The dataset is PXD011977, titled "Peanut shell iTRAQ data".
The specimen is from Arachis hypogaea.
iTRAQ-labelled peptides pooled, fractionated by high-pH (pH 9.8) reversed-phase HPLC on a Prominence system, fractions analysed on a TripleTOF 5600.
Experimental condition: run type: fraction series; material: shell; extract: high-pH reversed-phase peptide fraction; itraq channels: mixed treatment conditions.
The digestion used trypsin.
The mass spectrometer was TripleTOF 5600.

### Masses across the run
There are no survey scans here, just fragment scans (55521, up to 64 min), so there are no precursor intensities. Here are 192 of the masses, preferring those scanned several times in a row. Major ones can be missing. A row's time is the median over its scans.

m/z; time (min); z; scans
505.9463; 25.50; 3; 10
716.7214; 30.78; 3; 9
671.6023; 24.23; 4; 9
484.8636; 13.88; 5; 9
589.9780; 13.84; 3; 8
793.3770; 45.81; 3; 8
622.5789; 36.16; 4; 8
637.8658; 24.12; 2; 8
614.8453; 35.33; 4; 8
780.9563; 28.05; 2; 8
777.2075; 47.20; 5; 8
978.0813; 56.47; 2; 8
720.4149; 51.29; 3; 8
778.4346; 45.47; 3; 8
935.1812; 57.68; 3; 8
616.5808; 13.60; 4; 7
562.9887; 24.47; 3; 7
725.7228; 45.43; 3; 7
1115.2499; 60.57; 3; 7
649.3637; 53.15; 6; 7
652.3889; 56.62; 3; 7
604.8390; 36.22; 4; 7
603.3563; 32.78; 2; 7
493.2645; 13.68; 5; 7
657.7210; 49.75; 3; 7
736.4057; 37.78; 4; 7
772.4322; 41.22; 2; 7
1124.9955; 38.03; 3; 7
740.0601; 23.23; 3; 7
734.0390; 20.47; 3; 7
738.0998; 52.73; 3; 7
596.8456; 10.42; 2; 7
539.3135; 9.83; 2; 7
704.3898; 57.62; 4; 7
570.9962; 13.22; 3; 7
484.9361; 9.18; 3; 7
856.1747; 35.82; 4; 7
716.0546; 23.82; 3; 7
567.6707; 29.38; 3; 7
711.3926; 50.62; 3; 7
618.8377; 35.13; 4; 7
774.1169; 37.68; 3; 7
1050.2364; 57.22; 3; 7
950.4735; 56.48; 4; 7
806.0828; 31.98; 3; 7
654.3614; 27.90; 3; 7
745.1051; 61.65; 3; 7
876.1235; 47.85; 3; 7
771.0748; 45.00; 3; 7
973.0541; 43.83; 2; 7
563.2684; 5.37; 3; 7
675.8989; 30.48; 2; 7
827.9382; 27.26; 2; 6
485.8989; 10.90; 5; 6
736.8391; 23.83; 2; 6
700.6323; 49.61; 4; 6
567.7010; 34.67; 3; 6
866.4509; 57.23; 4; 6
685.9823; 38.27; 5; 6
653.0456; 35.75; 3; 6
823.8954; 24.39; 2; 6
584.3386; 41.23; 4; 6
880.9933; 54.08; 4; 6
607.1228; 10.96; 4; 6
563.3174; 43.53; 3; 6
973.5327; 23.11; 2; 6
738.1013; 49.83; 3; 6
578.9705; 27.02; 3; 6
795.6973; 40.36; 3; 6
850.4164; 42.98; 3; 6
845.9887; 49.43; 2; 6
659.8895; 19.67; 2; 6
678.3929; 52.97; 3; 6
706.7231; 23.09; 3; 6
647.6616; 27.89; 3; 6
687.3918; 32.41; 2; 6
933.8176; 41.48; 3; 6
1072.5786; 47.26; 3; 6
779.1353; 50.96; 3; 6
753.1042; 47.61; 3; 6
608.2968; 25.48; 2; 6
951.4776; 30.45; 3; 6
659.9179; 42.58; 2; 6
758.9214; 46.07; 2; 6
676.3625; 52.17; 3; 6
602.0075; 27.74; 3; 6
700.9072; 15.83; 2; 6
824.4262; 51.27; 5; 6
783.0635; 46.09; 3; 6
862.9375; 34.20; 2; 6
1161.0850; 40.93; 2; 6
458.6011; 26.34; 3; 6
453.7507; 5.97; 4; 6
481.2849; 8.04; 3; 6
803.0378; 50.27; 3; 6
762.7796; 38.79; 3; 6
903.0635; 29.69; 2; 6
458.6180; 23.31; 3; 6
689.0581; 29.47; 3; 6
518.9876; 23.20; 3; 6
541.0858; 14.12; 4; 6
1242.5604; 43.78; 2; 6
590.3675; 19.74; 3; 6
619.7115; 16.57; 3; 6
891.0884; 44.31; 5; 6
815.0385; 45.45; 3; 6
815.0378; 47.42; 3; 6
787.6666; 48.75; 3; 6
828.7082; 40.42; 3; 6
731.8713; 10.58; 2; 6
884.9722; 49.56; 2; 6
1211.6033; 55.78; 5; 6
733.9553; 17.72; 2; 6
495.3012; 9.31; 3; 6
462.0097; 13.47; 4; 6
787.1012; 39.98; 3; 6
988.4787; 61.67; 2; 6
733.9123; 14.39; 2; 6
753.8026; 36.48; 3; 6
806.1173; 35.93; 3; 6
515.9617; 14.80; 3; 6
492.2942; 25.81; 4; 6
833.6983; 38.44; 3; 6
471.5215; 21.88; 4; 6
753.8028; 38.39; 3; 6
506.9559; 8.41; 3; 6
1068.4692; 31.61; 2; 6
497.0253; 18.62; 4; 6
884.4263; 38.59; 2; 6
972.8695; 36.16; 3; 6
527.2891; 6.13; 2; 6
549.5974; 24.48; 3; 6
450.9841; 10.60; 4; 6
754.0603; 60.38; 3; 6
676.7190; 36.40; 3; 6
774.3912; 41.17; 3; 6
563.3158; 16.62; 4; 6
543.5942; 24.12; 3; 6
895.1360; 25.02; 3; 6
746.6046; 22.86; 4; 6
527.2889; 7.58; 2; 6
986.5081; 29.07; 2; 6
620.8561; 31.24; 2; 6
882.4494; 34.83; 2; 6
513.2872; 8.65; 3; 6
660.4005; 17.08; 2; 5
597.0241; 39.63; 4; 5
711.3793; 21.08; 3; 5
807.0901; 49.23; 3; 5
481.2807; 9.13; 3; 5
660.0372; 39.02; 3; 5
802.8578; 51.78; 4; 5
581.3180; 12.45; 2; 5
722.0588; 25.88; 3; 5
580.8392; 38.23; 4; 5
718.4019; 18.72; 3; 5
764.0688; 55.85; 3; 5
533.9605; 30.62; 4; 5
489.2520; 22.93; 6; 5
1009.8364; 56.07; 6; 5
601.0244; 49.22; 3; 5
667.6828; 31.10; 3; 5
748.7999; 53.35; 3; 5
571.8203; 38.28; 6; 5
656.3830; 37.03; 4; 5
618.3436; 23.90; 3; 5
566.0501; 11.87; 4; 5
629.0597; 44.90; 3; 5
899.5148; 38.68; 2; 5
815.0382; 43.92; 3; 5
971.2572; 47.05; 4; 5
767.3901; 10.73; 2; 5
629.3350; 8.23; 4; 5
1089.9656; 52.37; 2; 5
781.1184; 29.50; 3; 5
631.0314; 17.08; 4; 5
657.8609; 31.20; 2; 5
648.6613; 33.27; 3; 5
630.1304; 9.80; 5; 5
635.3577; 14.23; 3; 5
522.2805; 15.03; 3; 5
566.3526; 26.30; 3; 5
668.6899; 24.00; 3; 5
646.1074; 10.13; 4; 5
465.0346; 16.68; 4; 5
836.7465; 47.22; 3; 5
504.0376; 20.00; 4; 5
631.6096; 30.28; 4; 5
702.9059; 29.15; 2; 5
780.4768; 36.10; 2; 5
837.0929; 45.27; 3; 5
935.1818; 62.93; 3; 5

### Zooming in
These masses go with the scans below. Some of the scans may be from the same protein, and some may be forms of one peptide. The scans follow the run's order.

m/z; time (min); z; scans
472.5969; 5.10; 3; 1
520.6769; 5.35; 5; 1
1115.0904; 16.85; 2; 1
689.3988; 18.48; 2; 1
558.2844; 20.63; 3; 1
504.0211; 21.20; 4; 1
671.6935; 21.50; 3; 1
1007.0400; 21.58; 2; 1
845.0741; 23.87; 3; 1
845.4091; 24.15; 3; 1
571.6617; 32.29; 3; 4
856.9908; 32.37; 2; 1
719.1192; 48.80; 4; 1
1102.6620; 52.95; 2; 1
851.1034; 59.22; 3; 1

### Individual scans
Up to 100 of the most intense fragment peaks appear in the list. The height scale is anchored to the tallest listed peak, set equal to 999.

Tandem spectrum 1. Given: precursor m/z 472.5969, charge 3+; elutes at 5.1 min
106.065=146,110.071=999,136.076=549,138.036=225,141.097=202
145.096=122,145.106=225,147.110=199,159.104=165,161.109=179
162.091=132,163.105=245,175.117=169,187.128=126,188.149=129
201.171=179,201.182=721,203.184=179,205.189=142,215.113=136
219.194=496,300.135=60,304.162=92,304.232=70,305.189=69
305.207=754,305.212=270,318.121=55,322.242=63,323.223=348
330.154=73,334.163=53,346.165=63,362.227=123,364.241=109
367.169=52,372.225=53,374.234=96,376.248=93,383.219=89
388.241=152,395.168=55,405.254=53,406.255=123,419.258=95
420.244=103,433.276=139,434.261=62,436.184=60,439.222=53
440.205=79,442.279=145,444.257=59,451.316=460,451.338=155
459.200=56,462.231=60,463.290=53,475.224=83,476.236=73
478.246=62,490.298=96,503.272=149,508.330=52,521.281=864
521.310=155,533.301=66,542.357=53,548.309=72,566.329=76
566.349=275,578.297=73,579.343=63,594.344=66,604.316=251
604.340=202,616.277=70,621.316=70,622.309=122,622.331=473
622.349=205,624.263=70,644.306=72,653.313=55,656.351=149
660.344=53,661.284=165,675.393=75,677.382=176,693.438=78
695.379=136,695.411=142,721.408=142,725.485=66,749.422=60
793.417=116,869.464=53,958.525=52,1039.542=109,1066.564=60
Marked peaks:
- y1 +K[+304.2054], 451.316
- y2 +D, 566.349
- y3 +E, 695.379
- b1 +[+304.2054]-T, 406.255
- b2 +D, 521.281
- b3 +T, 622.331
- b4 +V, 721.408
- y3-H2O, 677.382
- b2-H2O, 503.272
- b3-H2O, 604.316
- a3, 594.344
- tag ion, 305.212
Candidates: {"[+304.2054]-TDTVEDK[+304.2054]": "strong, 85%"}

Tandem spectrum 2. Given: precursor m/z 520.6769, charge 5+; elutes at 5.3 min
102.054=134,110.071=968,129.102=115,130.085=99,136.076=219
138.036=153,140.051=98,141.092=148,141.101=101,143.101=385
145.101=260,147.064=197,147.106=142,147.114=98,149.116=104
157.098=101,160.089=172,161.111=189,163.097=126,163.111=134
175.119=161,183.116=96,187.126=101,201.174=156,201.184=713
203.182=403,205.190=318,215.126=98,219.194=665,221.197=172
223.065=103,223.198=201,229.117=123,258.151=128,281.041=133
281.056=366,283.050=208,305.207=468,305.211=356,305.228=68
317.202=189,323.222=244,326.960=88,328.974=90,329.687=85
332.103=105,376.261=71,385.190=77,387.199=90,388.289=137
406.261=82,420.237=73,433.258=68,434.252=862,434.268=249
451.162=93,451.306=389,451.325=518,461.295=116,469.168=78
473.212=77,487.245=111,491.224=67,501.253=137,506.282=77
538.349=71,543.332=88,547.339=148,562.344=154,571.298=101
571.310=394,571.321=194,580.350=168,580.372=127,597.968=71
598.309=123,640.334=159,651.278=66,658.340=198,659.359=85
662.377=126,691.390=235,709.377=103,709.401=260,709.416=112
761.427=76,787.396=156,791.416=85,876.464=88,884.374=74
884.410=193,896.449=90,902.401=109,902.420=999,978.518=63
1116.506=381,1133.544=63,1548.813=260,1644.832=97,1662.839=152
Marked peaks:
- y1 +K[+304.2054], 451.325
- y2 +E, 580.350
- y3 +E, 709.401
- b1 +[+304.2054]-E, 434.252
- b2 +H, 571.310
- b3 +S, 658.340
- b4 +E, 787.396
- b5 +D, 902.420
- b6++ +V, 501.253
- b7 +D, 1116.506
- b8 +K[+304.2054], 1548.813
- b9 +N, 1662.839
- b10++ +E, 896.449
- b10+++, 597.968
- y2-H2O, 562.344
- y3-H2O, 691.390
- b3-H2O, 640.334
- b4-H2O++, 385.190
- b5-H2O, 884.410
- b9-H2O, 1644.832
- a1, 406.261
- internal HSED, 469.168
- internal DK[+304.2054]N, 662.377
- internal DK[+304.2054]NE, 791.416
- Imm-E, 102.054
- Imm-H, 110.071
- tag ion, 305.211
Candidates: {"[+304.2054]-EHSEDVDK[+304.2054]NEVEEK[+304.2054]": "very strong, 99%"}

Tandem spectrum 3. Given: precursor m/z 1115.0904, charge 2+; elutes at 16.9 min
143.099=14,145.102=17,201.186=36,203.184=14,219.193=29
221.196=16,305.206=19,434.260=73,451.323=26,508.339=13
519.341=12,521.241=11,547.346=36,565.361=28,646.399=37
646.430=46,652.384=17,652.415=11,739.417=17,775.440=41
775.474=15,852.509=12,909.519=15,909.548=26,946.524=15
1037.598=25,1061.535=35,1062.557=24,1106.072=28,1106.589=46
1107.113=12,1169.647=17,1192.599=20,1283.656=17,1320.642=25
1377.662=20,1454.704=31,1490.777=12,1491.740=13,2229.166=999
Marked peaks:
- y1 +K[+304.2054], 451.323
- y2 +G, 508.339
- y3 +G, 565.361
- y4 +S, 652.384
- y5 +S, 739.417
- y6 +L, 852.509
- y7 +G, 909.519
- y8 +Q, 1037.598
- y10 +DM, 1283.656
- y12 +GN, 1454.704
- b1 +[+304.2054]-E, 434.260
- b2 +L, 547.346
- b3 +V, 646.399
- b4 +E, 775.440
- b6 +GN, 946.524
- b7 +D, 1061.535
- b8 +M, 1192.599
- b9 +Q, 1320.642
- b10 +G, 1377.662
- a2, 519.341
- prec-H2O++, 1106.072
- prec-NH3++, 1106.589
- prec, 2229.166
Candidates: {"[+304.2054]-ELVEGNDMQGLSSGGK[+304.2054]": "very strong, 99%"}

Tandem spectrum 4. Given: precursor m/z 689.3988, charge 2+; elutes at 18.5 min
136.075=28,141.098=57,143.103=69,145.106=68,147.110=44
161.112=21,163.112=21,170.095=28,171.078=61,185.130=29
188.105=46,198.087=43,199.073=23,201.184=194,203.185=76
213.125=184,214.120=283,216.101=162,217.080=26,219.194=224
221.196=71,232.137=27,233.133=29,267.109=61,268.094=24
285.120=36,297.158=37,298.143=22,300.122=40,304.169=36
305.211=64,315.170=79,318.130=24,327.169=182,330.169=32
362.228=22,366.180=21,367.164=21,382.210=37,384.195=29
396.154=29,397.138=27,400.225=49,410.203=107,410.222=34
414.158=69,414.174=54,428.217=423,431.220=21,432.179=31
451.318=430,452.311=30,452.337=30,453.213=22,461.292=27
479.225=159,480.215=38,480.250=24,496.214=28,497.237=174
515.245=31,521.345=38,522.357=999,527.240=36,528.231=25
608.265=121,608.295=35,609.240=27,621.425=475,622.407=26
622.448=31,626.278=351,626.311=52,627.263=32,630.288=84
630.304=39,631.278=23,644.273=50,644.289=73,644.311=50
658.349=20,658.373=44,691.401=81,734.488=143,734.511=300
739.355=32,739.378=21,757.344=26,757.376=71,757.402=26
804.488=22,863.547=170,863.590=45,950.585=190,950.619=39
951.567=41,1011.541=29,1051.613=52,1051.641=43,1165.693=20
Marked peaks:
- y1 +K[+304.2054], 451.318
- y2 +A, 522.357
- y3 +V, 621.425
- y4 +L, 734.511
- y5 +E, 863.547
- y6 +S, 950.585
- y7 +T, 1051.641
- y8 +N, 1165.693
- b2 +[+42.0106]-AV, 213.125
- b3 +N, 327.169
- b4 +T, 428.217
- b5 +S, 515.245
- b6 +E, 644.289
- b7 +L, 757.376
- b4-H2O, 410.203
- b5-H2O, 497.237
- b6-H2O, 626.278
- b6-NH3, 627.263
- b7-H2O, 739.355
- a2, 185.130
- internal NT-CO, 188.105
- internal NT-H2O, 198.087
- internal VN, 214.120
- internal NT, 216.101
- internal VNT-H2O, 297.158
- internal TSE-H2O, 300.122
- internal VNT, 315.170
- internal TSE, 318.130
- internal SEL, 330.169
Candidates: {"[+42.0106]-AVNTSELVAK[+304.2054]": "very strong, 99%"}

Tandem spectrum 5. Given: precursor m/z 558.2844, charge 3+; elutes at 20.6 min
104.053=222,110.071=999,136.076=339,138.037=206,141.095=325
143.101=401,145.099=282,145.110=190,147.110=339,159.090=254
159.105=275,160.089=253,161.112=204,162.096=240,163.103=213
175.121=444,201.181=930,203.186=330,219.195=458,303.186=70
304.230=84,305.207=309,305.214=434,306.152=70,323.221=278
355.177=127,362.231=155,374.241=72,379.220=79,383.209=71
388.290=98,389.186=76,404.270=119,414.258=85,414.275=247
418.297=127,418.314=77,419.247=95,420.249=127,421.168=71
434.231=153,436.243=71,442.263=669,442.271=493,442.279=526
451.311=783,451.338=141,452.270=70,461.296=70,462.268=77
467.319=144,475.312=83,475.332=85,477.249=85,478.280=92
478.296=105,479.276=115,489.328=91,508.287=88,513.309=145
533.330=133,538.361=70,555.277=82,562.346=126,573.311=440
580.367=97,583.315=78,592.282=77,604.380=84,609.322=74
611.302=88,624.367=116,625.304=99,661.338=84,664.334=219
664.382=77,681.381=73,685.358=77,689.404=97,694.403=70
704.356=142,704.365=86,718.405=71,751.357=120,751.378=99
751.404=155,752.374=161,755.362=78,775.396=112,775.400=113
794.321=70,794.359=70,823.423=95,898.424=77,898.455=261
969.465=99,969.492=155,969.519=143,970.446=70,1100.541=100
Marked peaks:
- y1 +R, 175.121
- y4 +VGF, 478.280
- y6 +GE, 664.334
- y7 +S, 751.378
- y8 +F, 898.455
- y9 +A, 969.492
- y10 +M, 1100.541
- b1 +[+304.2054]-H, 442.271
- b2 +M, 573.311
- b3 +M, 704.356
- b4 +A, 775.396
- a1, 414.275
- Imm-M, 104.053
- Imm-H, 110.071
- tag ion, 305.214
Candidates: {"[+304.2054]-HMMAFSGEVGFR": "very strong, 99%"}

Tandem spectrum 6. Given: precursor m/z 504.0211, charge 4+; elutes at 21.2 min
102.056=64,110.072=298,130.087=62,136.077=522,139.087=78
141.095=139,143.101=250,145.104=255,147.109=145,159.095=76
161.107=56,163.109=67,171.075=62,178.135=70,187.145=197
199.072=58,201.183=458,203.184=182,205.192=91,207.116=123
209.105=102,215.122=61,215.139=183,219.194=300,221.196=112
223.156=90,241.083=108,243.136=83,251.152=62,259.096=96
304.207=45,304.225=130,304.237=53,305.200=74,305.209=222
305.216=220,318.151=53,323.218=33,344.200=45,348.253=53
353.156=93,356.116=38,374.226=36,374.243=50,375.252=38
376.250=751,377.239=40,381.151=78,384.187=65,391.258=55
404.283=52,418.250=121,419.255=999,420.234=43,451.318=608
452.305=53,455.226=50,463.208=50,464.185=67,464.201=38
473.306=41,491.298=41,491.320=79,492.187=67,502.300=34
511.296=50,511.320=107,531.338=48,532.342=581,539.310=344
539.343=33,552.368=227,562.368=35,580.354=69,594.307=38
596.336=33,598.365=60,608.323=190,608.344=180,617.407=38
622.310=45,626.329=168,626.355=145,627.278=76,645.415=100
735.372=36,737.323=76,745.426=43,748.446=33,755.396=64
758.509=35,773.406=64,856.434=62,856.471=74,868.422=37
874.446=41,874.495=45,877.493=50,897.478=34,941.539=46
Marked peaks:
- y1 +K[+304.2054], 451.318
- y2 +T, 552.368
- y5 +EDT, 897.478
- b1 +[+304.2054]-A, 376.250
- b2 +Y, 539.310
- b3 +S, 626.355
- b4 +F, 773.406
- b5 +T, 874.446
- b3-H2O, 608.344
- b4-H2O, 755.396
- b5-H2O, 856.434
- a1, 348.253
- a2, 511.320
- Imm-E, 102.056
- Imm-Y, 136.077
- tag ion, 305.209
Candidates: {"[+304.2054]-AYSFTLEEDTTK[+304.2054]": "very strong, 99%"}

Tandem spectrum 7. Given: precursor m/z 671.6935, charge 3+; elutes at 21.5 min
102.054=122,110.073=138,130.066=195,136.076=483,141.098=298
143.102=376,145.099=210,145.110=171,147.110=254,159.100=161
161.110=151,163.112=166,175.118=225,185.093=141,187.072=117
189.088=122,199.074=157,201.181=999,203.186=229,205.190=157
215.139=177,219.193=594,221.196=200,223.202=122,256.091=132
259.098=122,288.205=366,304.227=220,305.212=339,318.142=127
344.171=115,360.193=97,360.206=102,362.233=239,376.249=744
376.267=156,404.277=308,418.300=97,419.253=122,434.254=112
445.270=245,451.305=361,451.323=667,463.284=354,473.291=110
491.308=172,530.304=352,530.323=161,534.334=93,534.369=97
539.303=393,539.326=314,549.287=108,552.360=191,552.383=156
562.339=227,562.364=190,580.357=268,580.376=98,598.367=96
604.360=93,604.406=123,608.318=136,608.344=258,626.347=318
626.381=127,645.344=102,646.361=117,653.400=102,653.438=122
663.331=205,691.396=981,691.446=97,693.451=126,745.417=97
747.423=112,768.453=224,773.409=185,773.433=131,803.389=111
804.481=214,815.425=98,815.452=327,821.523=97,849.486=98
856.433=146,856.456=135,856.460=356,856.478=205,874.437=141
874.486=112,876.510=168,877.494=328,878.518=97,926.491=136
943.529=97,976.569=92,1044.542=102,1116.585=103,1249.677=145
The same neutral mass as scan 6, at another charge and at about the same time. Shared peaks include that scan's b1, b2, b3, b4, y1 and y2.
Marked peaks:
- y1 +K[+304.2054], 451.323
- y2 +T, 552.360
- y4 +DT, 768.453
- b1 +[+304.2054]-A, 376.249
- b2 +Y, 539.303
- b3 +S, 626.347
- b4 +F, 773.409
- b7 +TLE, 1116.585
- b3-H2O, 608.344
- b5-H2O, 856.456
- a4, 745.417
- Imm-E, 102.054
- Imm-Y, 136.076
- tag ion, 305.212
Candidates: {"[+304.2054]-AYSFTLEEDTTK[+304.2054]": "very strong, 99%"}

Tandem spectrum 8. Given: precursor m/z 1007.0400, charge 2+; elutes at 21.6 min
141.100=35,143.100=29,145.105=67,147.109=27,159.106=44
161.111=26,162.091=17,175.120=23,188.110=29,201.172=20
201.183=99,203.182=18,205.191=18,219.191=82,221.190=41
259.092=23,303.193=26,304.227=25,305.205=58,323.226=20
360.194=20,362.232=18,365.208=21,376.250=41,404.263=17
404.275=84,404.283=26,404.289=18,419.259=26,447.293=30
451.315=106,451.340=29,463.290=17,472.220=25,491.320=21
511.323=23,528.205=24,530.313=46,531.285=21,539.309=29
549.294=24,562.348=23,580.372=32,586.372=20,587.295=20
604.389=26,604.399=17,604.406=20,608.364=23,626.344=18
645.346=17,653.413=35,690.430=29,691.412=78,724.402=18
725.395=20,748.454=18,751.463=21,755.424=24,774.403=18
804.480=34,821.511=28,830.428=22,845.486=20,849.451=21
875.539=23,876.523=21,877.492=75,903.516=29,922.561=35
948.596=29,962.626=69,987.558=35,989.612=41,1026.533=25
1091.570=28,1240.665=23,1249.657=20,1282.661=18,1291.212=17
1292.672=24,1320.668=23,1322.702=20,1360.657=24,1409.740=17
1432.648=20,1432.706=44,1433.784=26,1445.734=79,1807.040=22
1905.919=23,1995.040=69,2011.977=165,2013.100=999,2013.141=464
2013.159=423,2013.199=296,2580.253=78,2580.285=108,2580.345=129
The same neutral mass as scan 7, at another charge and at about the same time. The peaks in common include that scan's b1, b2, b3 and y1.
Marked peaks:
- y1 +K[+304.2054], 451.315
- y3 +TT, 653.413
- y6 +EED, 1026.533
- y8 +TL, 1240.665
- b1 +[+304.2054]-A, 376.250
- b2 +Y, 539.309
- b3 +S, 626.344
- b6 +FTL, 987.558
- b9 +EED, 1360.657
- a2, 511.323
Candidates: {"[+304.2054]-AYSFTLEEDTTK[+304.2054]": "strong, 90%"}
Probable co-eluting peptide: [+304.2054]-VSLSGEVDTGAIEK[+304.2054] (2+, m/z 1007.07): b3 604.399, b5 748.454, b6 877.492, b10 1249.657, y10 1322.702, y11 1409.740, b12 1433.784

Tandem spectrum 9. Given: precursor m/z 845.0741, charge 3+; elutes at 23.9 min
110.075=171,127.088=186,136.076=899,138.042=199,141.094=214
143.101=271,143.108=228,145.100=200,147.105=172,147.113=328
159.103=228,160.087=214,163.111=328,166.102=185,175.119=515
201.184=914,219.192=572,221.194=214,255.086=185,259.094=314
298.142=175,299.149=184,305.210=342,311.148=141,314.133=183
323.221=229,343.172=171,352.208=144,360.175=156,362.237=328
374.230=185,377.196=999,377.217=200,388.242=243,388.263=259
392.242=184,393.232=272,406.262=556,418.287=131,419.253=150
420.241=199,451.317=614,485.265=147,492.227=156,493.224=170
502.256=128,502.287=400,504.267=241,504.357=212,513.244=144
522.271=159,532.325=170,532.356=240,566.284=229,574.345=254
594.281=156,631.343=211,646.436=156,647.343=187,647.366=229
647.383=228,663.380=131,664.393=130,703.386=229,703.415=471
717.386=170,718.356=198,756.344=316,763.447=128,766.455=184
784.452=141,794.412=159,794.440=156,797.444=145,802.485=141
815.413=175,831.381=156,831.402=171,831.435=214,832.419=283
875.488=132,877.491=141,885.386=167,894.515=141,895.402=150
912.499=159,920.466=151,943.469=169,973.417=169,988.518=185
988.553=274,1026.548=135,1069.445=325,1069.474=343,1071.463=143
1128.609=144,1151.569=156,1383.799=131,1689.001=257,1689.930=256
Marked peaks:
- y1 +R, 175.119
- y3 +AM, 377.196
- y4 +N[+0.9840], 492.227
- y6 +YT, 756.344
- y7 +E, 885.386
- y9 +PS, 1069.474
- b1 +[+304.2054]-T, 406.262
- b3 +PA, 574.345
- b4 +E, 703.386
- y3-NH3, 360.175
- b5-H2O, 784.452
- Imm-Y, 136.076
Candidates: {"[+304.2054]-TPAEVNAYLSNPSEYTN[+0.9840]AMR": "weak, 55%"}

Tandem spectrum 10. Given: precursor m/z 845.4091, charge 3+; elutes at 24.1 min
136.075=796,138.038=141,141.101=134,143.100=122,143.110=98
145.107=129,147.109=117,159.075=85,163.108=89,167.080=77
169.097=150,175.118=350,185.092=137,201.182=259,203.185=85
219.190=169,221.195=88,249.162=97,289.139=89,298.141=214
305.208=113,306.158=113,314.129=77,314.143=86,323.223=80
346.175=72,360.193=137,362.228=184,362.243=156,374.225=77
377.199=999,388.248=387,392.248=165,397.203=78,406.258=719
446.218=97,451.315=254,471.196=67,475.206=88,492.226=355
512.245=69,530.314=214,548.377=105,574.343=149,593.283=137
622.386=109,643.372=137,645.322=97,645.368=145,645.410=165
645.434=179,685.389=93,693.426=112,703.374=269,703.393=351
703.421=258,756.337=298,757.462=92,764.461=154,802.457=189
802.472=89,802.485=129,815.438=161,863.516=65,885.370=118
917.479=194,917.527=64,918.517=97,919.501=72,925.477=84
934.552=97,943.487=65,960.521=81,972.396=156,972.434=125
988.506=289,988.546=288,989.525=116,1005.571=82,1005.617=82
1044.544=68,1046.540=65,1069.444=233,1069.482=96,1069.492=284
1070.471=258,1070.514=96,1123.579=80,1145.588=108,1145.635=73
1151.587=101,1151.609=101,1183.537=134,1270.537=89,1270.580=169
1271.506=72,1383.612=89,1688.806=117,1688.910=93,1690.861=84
Marked peaks:
- y1 +R, 175.118
- y2 +M, 306.158
- y3 +A, 377.199
- y4 +N[+0.9840], 492.226
- y6 +YT, 756.337
- y7 +E, 885.370
- y8 +S, 972.396
- y9 +P, 1069.444
- y11 +SN, 1270.537
- y12 +L, 1383.612
- b1 +[+304.2054]-T, 406.258
- b3 +PA, 574.343
- b4 +E, 703.393
- b5 +V, 802.457
- b6 +N[+0.9840], 917.479
- b7 +A, 988.506
- b8 +Y, 1151.587
- y4-NH3, 475.206
- y17-NH3++, 972.434
- b4-H2O, 685.389
- a7, 960.521
- internal PAEV, 397.203
- Imm-Y, 136.075
- tag ion, 305.208
Candidates: {"[+304.2054]-TPAEVN[+0.9840]AYLSNPSEYTN[+0.9840]AMR": "very strong, 99%"}

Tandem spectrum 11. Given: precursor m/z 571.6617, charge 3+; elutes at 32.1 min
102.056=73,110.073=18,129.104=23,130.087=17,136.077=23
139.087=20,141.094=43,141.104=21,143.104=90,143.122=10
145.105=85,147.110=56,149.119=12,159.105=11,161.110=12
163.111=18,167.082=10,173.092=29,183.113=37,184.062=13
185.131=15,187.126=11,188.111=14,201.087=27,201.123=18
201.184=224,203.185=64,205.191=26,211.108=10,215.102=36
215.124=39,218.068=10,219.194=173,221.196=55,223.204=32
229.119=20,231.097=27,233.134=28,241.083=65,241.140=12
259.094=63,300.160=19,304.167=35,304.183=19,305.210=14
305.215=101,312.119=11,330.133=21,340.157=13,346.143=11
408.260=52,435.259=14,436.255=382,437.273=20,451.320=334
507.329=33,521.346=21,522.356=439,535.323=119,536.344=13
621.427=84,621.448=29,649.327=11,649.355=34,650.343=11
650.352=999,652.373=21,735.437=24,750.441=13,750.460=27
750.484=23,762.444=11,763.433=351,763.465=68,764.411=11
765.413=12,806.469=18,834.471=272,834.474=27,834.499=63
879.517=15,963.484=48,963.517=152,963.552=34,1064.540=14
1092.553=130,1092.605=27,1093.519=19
Marked peaks:
- y1 +K[+304.2054], 451.320
- y2 +A, 522.356
- y3 +V, 621.427
- y4 +E, 750.460
- y5 +E, 879.517
- b1 +[+304.2054]-M, 436.255
- b2 +V, 535.323
- b3 +D, 650.352
- b4 +L, 763.433
- b5 +A, 834.471
- b6 +E, 963.517
- b7 +E, 1092.553
- a1, 408.260
- a2, 507.329
- a4, 735.437
- internal AE-CO, 173.092
- internal LA, 185.131
- internal AE, 201.087
- internal DL-CO, 201.123
- internal VD, 215.102
- internal DL, 229.119
- internal EE-CO, 231.097
- internal EE-H2O, 241.083
- internal EE, 259.094
- internal AEE-H2O, 312.119
- internal AEE, 330.133
- Imm-E, 102.056
- tag ion, 305.215
Candidates: {"[+304.2054]-MVDLAEEVAK[+304.2054]": "very strong, 99%"}

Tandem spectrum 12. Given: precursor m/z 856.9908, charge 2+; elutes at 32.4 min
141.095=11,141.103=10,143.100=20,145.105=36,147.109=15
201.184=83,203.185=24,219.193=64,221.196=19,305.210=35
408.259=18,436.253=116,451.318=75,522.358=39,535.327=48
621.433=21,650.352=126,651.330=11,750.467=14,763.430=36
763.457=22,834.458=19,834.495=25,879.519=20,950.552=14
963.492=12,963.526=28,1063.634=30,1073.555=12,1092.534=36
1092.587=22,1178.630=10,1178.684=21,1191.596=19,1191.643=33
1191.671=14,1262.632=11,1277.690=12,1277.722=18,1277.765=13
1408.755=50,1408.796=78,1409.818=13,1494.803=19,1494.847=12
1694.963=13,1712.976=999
The same neutral mass as scan 11, in a different charge state and at about the same time. Shared peaks include that scan's b5, b6, b7, y1, y2, y3, y4 and y5.
Marked peaks:
- y1 +K[+304.2054], 451.318
- y2 +A, 522.358
- y3 +V, 621.433
- y4 +E, 750.467
- y5 +E, 879.519
- y6 +A, 950.552
- y7 +L, 1063.634
- y9 +VD, 1277.722
- b1 +[+304.2054]-M, 436.253
- b2 +V, 535.327
- b3 +D, 650.352
- b4 +L, 763.430
- b5 +A, 834.458
- b6 +E, 963.526
- b7 +E, 1092.534
- b8 +V, 1191.643
- a1, 408.259
- prec, 1712.976
Candidates: {"[+304.2054]-MVDLAEEVAK[+304.2054]": "very strong, 99%"}

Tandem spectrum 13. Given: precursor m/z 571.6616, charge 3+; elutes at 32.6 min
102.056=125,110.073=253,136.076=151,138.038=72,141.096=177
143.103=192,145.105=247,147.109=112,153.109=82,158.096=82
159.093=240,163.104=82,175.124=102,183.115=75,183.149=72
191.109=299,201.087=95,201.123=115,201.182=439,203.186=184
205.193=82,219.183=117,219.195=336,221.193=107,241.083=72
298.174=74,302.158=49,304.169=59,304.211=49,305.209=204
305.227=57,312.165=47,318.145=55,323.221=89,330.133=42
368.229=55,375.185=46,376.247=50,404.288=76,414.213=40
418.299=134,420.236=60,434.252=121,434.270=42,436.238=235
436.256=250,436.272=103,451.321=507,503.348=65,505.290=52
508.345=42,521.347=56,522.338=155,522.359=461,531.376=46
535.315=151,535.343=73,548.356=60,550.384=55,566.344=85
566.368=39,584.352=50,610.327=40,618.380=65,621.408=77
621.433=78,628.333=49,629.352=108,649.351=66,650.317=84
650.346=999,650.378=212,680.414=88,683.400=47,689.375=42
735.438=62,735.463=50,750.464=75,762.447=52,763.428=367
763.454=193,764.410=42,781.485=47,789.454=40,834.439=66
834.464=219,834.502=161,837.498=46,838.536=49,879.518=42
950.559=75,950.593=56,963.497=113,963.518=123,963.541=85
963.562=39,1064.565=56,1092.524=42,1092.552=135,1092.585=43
The same precursor as scan 11 and at about the same time. Shared peaks include that scan's b5, b6, b7, y1, y2, y3, y4 and y5.
Marked peaks:
- y1 +K[+304.2054], 451.321
- y2 +A, 522.359
- y3 +V, 621.433
- y4 +E, 750.464
- y5 +E, 879.518
- y6 +A, 950.559
- b1 +[+304.2054]-M, 436.256
- b2 +V, 535.315
- b3 +D, 650.346
- b4 +L, 763.428
- b5 +A, 834.464
- b6 +E, 963.518
- b7 +E, 1092.552
- a4, 735.438
- a7, 1064.565
- internal AEE, 330.133
- Imm-E, 102.056
Candidates: {"[+304.2054]-MVDLAEEVAK[+304.2054]": "very strong, 99%"}

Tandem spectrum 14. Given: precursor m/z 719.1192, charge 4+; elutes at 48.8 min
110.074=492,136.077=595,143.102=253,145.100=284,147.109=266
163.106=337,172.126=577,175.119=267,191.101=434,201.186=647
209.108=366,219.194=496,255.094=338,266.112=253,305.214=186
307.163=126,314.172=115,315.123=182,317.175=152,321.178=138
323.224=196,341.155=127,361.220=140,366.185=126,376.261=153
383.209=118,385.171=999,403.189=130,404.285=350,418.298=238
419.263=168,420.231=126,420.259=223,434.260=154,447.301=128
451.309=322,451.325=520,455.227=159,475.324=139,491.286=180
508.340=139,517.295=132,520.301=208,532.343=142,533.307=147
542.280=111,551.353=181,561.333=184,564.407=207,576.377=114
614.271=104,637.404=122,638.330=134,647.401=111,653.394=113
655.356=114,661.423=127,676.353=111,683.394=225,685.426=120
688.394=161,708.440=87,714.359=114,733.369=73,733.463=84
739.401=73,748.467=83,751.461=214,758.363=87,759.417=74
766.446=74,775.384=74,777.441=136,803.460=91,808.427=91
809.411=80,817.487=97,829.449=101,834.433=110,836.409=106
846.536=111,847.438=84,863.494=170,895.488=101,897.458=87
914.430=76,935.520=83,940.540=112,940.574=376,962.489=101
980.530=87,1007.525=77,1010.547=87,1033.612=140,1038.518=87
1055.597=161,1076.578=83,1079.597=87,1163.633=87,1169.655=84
Marked peaks: nothing assigned
Candidates: no confident match

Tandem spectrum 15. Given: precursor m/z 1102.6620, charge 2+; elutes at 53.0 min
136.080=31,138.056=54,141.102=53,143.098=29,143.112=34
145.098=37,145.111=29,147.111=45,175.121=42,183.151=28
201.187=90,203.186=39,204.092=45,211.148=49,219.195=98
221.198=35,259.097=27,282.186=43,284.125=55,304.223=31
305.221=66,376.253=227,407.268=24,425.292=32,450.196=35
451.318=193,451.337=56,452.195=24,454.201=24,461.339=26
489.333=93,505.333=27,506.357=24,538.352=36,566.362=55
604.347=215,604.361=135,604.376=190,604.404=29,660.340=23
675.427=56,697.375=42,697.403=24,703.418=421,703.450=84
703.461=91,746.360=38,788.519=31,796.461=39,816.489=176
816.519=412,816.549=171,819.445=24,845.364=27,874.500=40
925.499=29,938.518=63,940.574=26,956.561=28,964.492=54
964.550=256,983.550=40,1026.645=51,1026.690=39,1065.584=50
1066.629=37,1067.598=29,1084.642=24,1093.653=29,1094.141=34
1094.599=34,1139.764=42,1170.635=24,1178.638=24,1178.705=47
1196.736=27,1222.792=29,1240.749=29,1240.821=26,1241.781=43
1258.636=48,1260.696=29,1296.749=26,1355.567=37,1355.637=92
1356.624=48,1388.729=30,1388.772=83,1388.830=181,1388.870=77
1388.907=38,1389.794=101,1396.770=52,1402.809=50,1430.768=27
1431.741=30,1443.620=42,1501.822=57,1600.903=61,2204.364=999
Marked peaks:
- y1 +K[+304.2054], 451.318
- y3 +MD, 697.375
- y4 +V, 796.461
- y6 +PA, 964.550
- y7 +T, 1065.584
- y10 +PLL, 1388.830
- b1 +[+304.2054]-A, 376.253
- b2 +I, 489.333
- b3 +D, 604.361
- b4 +V, 703.418
- b5 +I, 816.519
- b7 +PL, 1026.645
- b9-H2O, 1222.792
- a2, 461.339
- a5, 788.519
- prec-H2O++, 1093.653
- prec-NH3++, 1094.141
Candidates: {"[+304.2054]-AIDVIPLLTPAVMDK[+304.2054]": "very strong, 99%"}

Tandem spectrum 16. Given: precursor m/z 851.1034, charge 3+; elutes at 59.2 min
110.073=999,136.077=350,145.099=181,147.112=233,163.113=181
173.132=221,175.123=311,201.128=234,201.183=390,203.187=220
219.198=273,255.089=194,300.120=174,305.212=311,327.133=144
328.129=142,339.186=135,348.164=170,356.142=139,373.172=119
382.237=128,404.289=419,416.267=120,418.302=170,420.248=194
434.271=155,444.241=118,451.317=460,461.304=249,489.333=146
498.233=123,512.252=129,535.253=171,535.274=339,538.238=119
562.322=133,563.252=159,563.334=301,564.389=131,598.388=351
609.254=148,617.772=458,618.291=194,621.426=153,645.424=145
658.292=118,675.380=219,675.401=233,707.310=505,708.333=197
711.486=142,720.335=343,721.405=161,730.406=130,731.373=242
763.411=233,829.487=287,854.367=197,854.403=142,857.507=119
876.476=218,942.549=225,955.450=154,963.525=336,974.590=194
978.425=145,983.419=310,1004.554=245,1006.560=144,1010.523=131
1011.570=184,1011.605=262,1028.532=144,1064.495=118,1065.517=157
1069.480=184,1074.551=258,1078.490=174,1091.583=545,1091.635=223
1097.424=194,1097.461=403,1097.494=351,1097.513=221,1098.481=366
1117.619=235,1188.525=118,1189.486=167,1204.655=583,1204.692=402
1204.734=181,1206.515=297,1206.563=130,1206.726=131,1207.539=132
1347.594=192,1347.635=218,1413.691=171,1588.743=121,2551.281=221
Marked peaks:
- y3 +IQR, 416.267
- y4 +F, 563.334
- y6 +AE, 763.411
- y8 +SI, 963.525
- y9 +Q, 1091.583
- y10 +I, 1204.655
- b2 +[+304.2054]-DD, 535.274
- b4 +GD, 707.310
- b5 +F, 854.367
- b6 +E, 983.419
- b7 +N, 1097.461
- b8++ +H, 617.772
- b9 +L, 1347.594
- b11 +IQ, 1588.743
- y9-NH3, 1074.551
- b8-NH3++, 609.254
- Imm-H, 110.073
- tag ion, 305.212
Candidates: {"[+304.2054]-DDGDFENHLIQSIAEFIQR": "very strong, 99%"}

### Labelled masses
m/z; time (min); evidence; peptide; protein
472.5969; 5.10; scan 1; [+304.2054]-TDTVEDK[+304.2054]; RanBD1 domain-containing protein (A0A445CIJ3)
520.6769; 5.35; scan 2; [+304.2054]-EHSEDVDK[+304.2054]NEVEEK[+304.2054]; RanBD1 domain-containing protein (A0A445CIJ3)
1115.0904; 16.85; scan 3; [+304.2054]-ELVEGNDMQGLSSGGK[+304.2054]; Acyl-CoA dehydrogenase IBR3 (A0A444WQ05)
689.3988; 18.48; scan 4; [+42.0106]-AVNTSELVAK[+304.2054]; Acyl-CoA dehydrogenase IBR3 (A0A444WQ05)
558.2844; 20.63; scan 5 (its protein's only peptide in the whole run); [+304.2054]-HMMAFSGEVGFR; Purple acid phosphatase (A0A444ZUB4) (rests on one peptide)
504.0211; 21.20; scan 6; [+304.2054]-AYSFTLEEDTTK[+304.2054]; E1 ubiquitin-activating enzyme (A0A445C6Y4)
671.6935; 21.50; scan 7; [+304.2054]-AYSFTLEEDTTK[+304.2054]; E1 ubiquitin-activating enzyme (A0A445C6Y4)
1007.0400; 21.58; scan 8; [+304.2054]-AYSFTLEEDTTK[+304.2054]; E1 ubiquitin-activating enzyme (A0A445C6Y4)
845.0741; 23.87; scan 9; [+304.2054]-TPAEVNAYLSNPSEYTN[+0.9840]AMR (uncertain); E1 ubiquitin-activating enzyme (A0A445C6Y4), if the peptide is right
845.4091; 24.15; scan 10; [+304.2054]-TPAEVN[+0.9840]AYLSNPSEYTN[+0.9840]AMR; E1 ubiquitin-activating enzyme (A0A445C6Y4)
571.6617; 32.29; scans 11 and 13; [+304.2054]-MVDLAEEVAK[+304.2054]; E1 ubiquitin-activating enzyme (A0A445C6Y4)
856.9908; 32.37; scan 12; [+304.2054]-MVDLAEEVAK[+304.2054]; E1 ubiquitin-activating enzyme (A0A445C6Y4)
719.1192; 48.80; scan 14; unknown; -
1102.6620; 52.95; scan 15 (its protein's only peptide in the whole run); [+304.2054]-AIDVIPLLTPAVMDK[+304.2054]; Probable voltage-gated potassium channel subunit beta (A0A445AHB6) (rests on one peptide)
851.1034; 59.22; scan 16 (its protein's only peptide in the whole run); [+304.2054]-DDGDFENHLIQSIAEFIQR; Potassium transporter (A0A444YRW4) (rests on one peptide)

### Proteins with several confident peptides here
- Scans 1 and 2: 2 peptides of RanBD1 domain-containing protein (Ahy_A07g037366, A0A445CIJ3). These scans cover residues 129-135 and 168-181 of its 447 residues.
- Scans 3 and 4: 2 peptides of Acyl-CoA dehydrogenase IBR3 (Ahy_Scaffold6g108257, A0A444WQ05). These scans cover residues 2-11 and 390-405 of its 828 residues.
- Scans 6, 7, 8, 10, 11, 12 and 13: 3 peptides of E1 ubiquitin-activating enzyme (Ahy_A07g032472, A0A445C6Y4). These scans cover residues 403-414, 789-808 and 1143-1152 of its 1186 residues. Scan 9 may belong here too.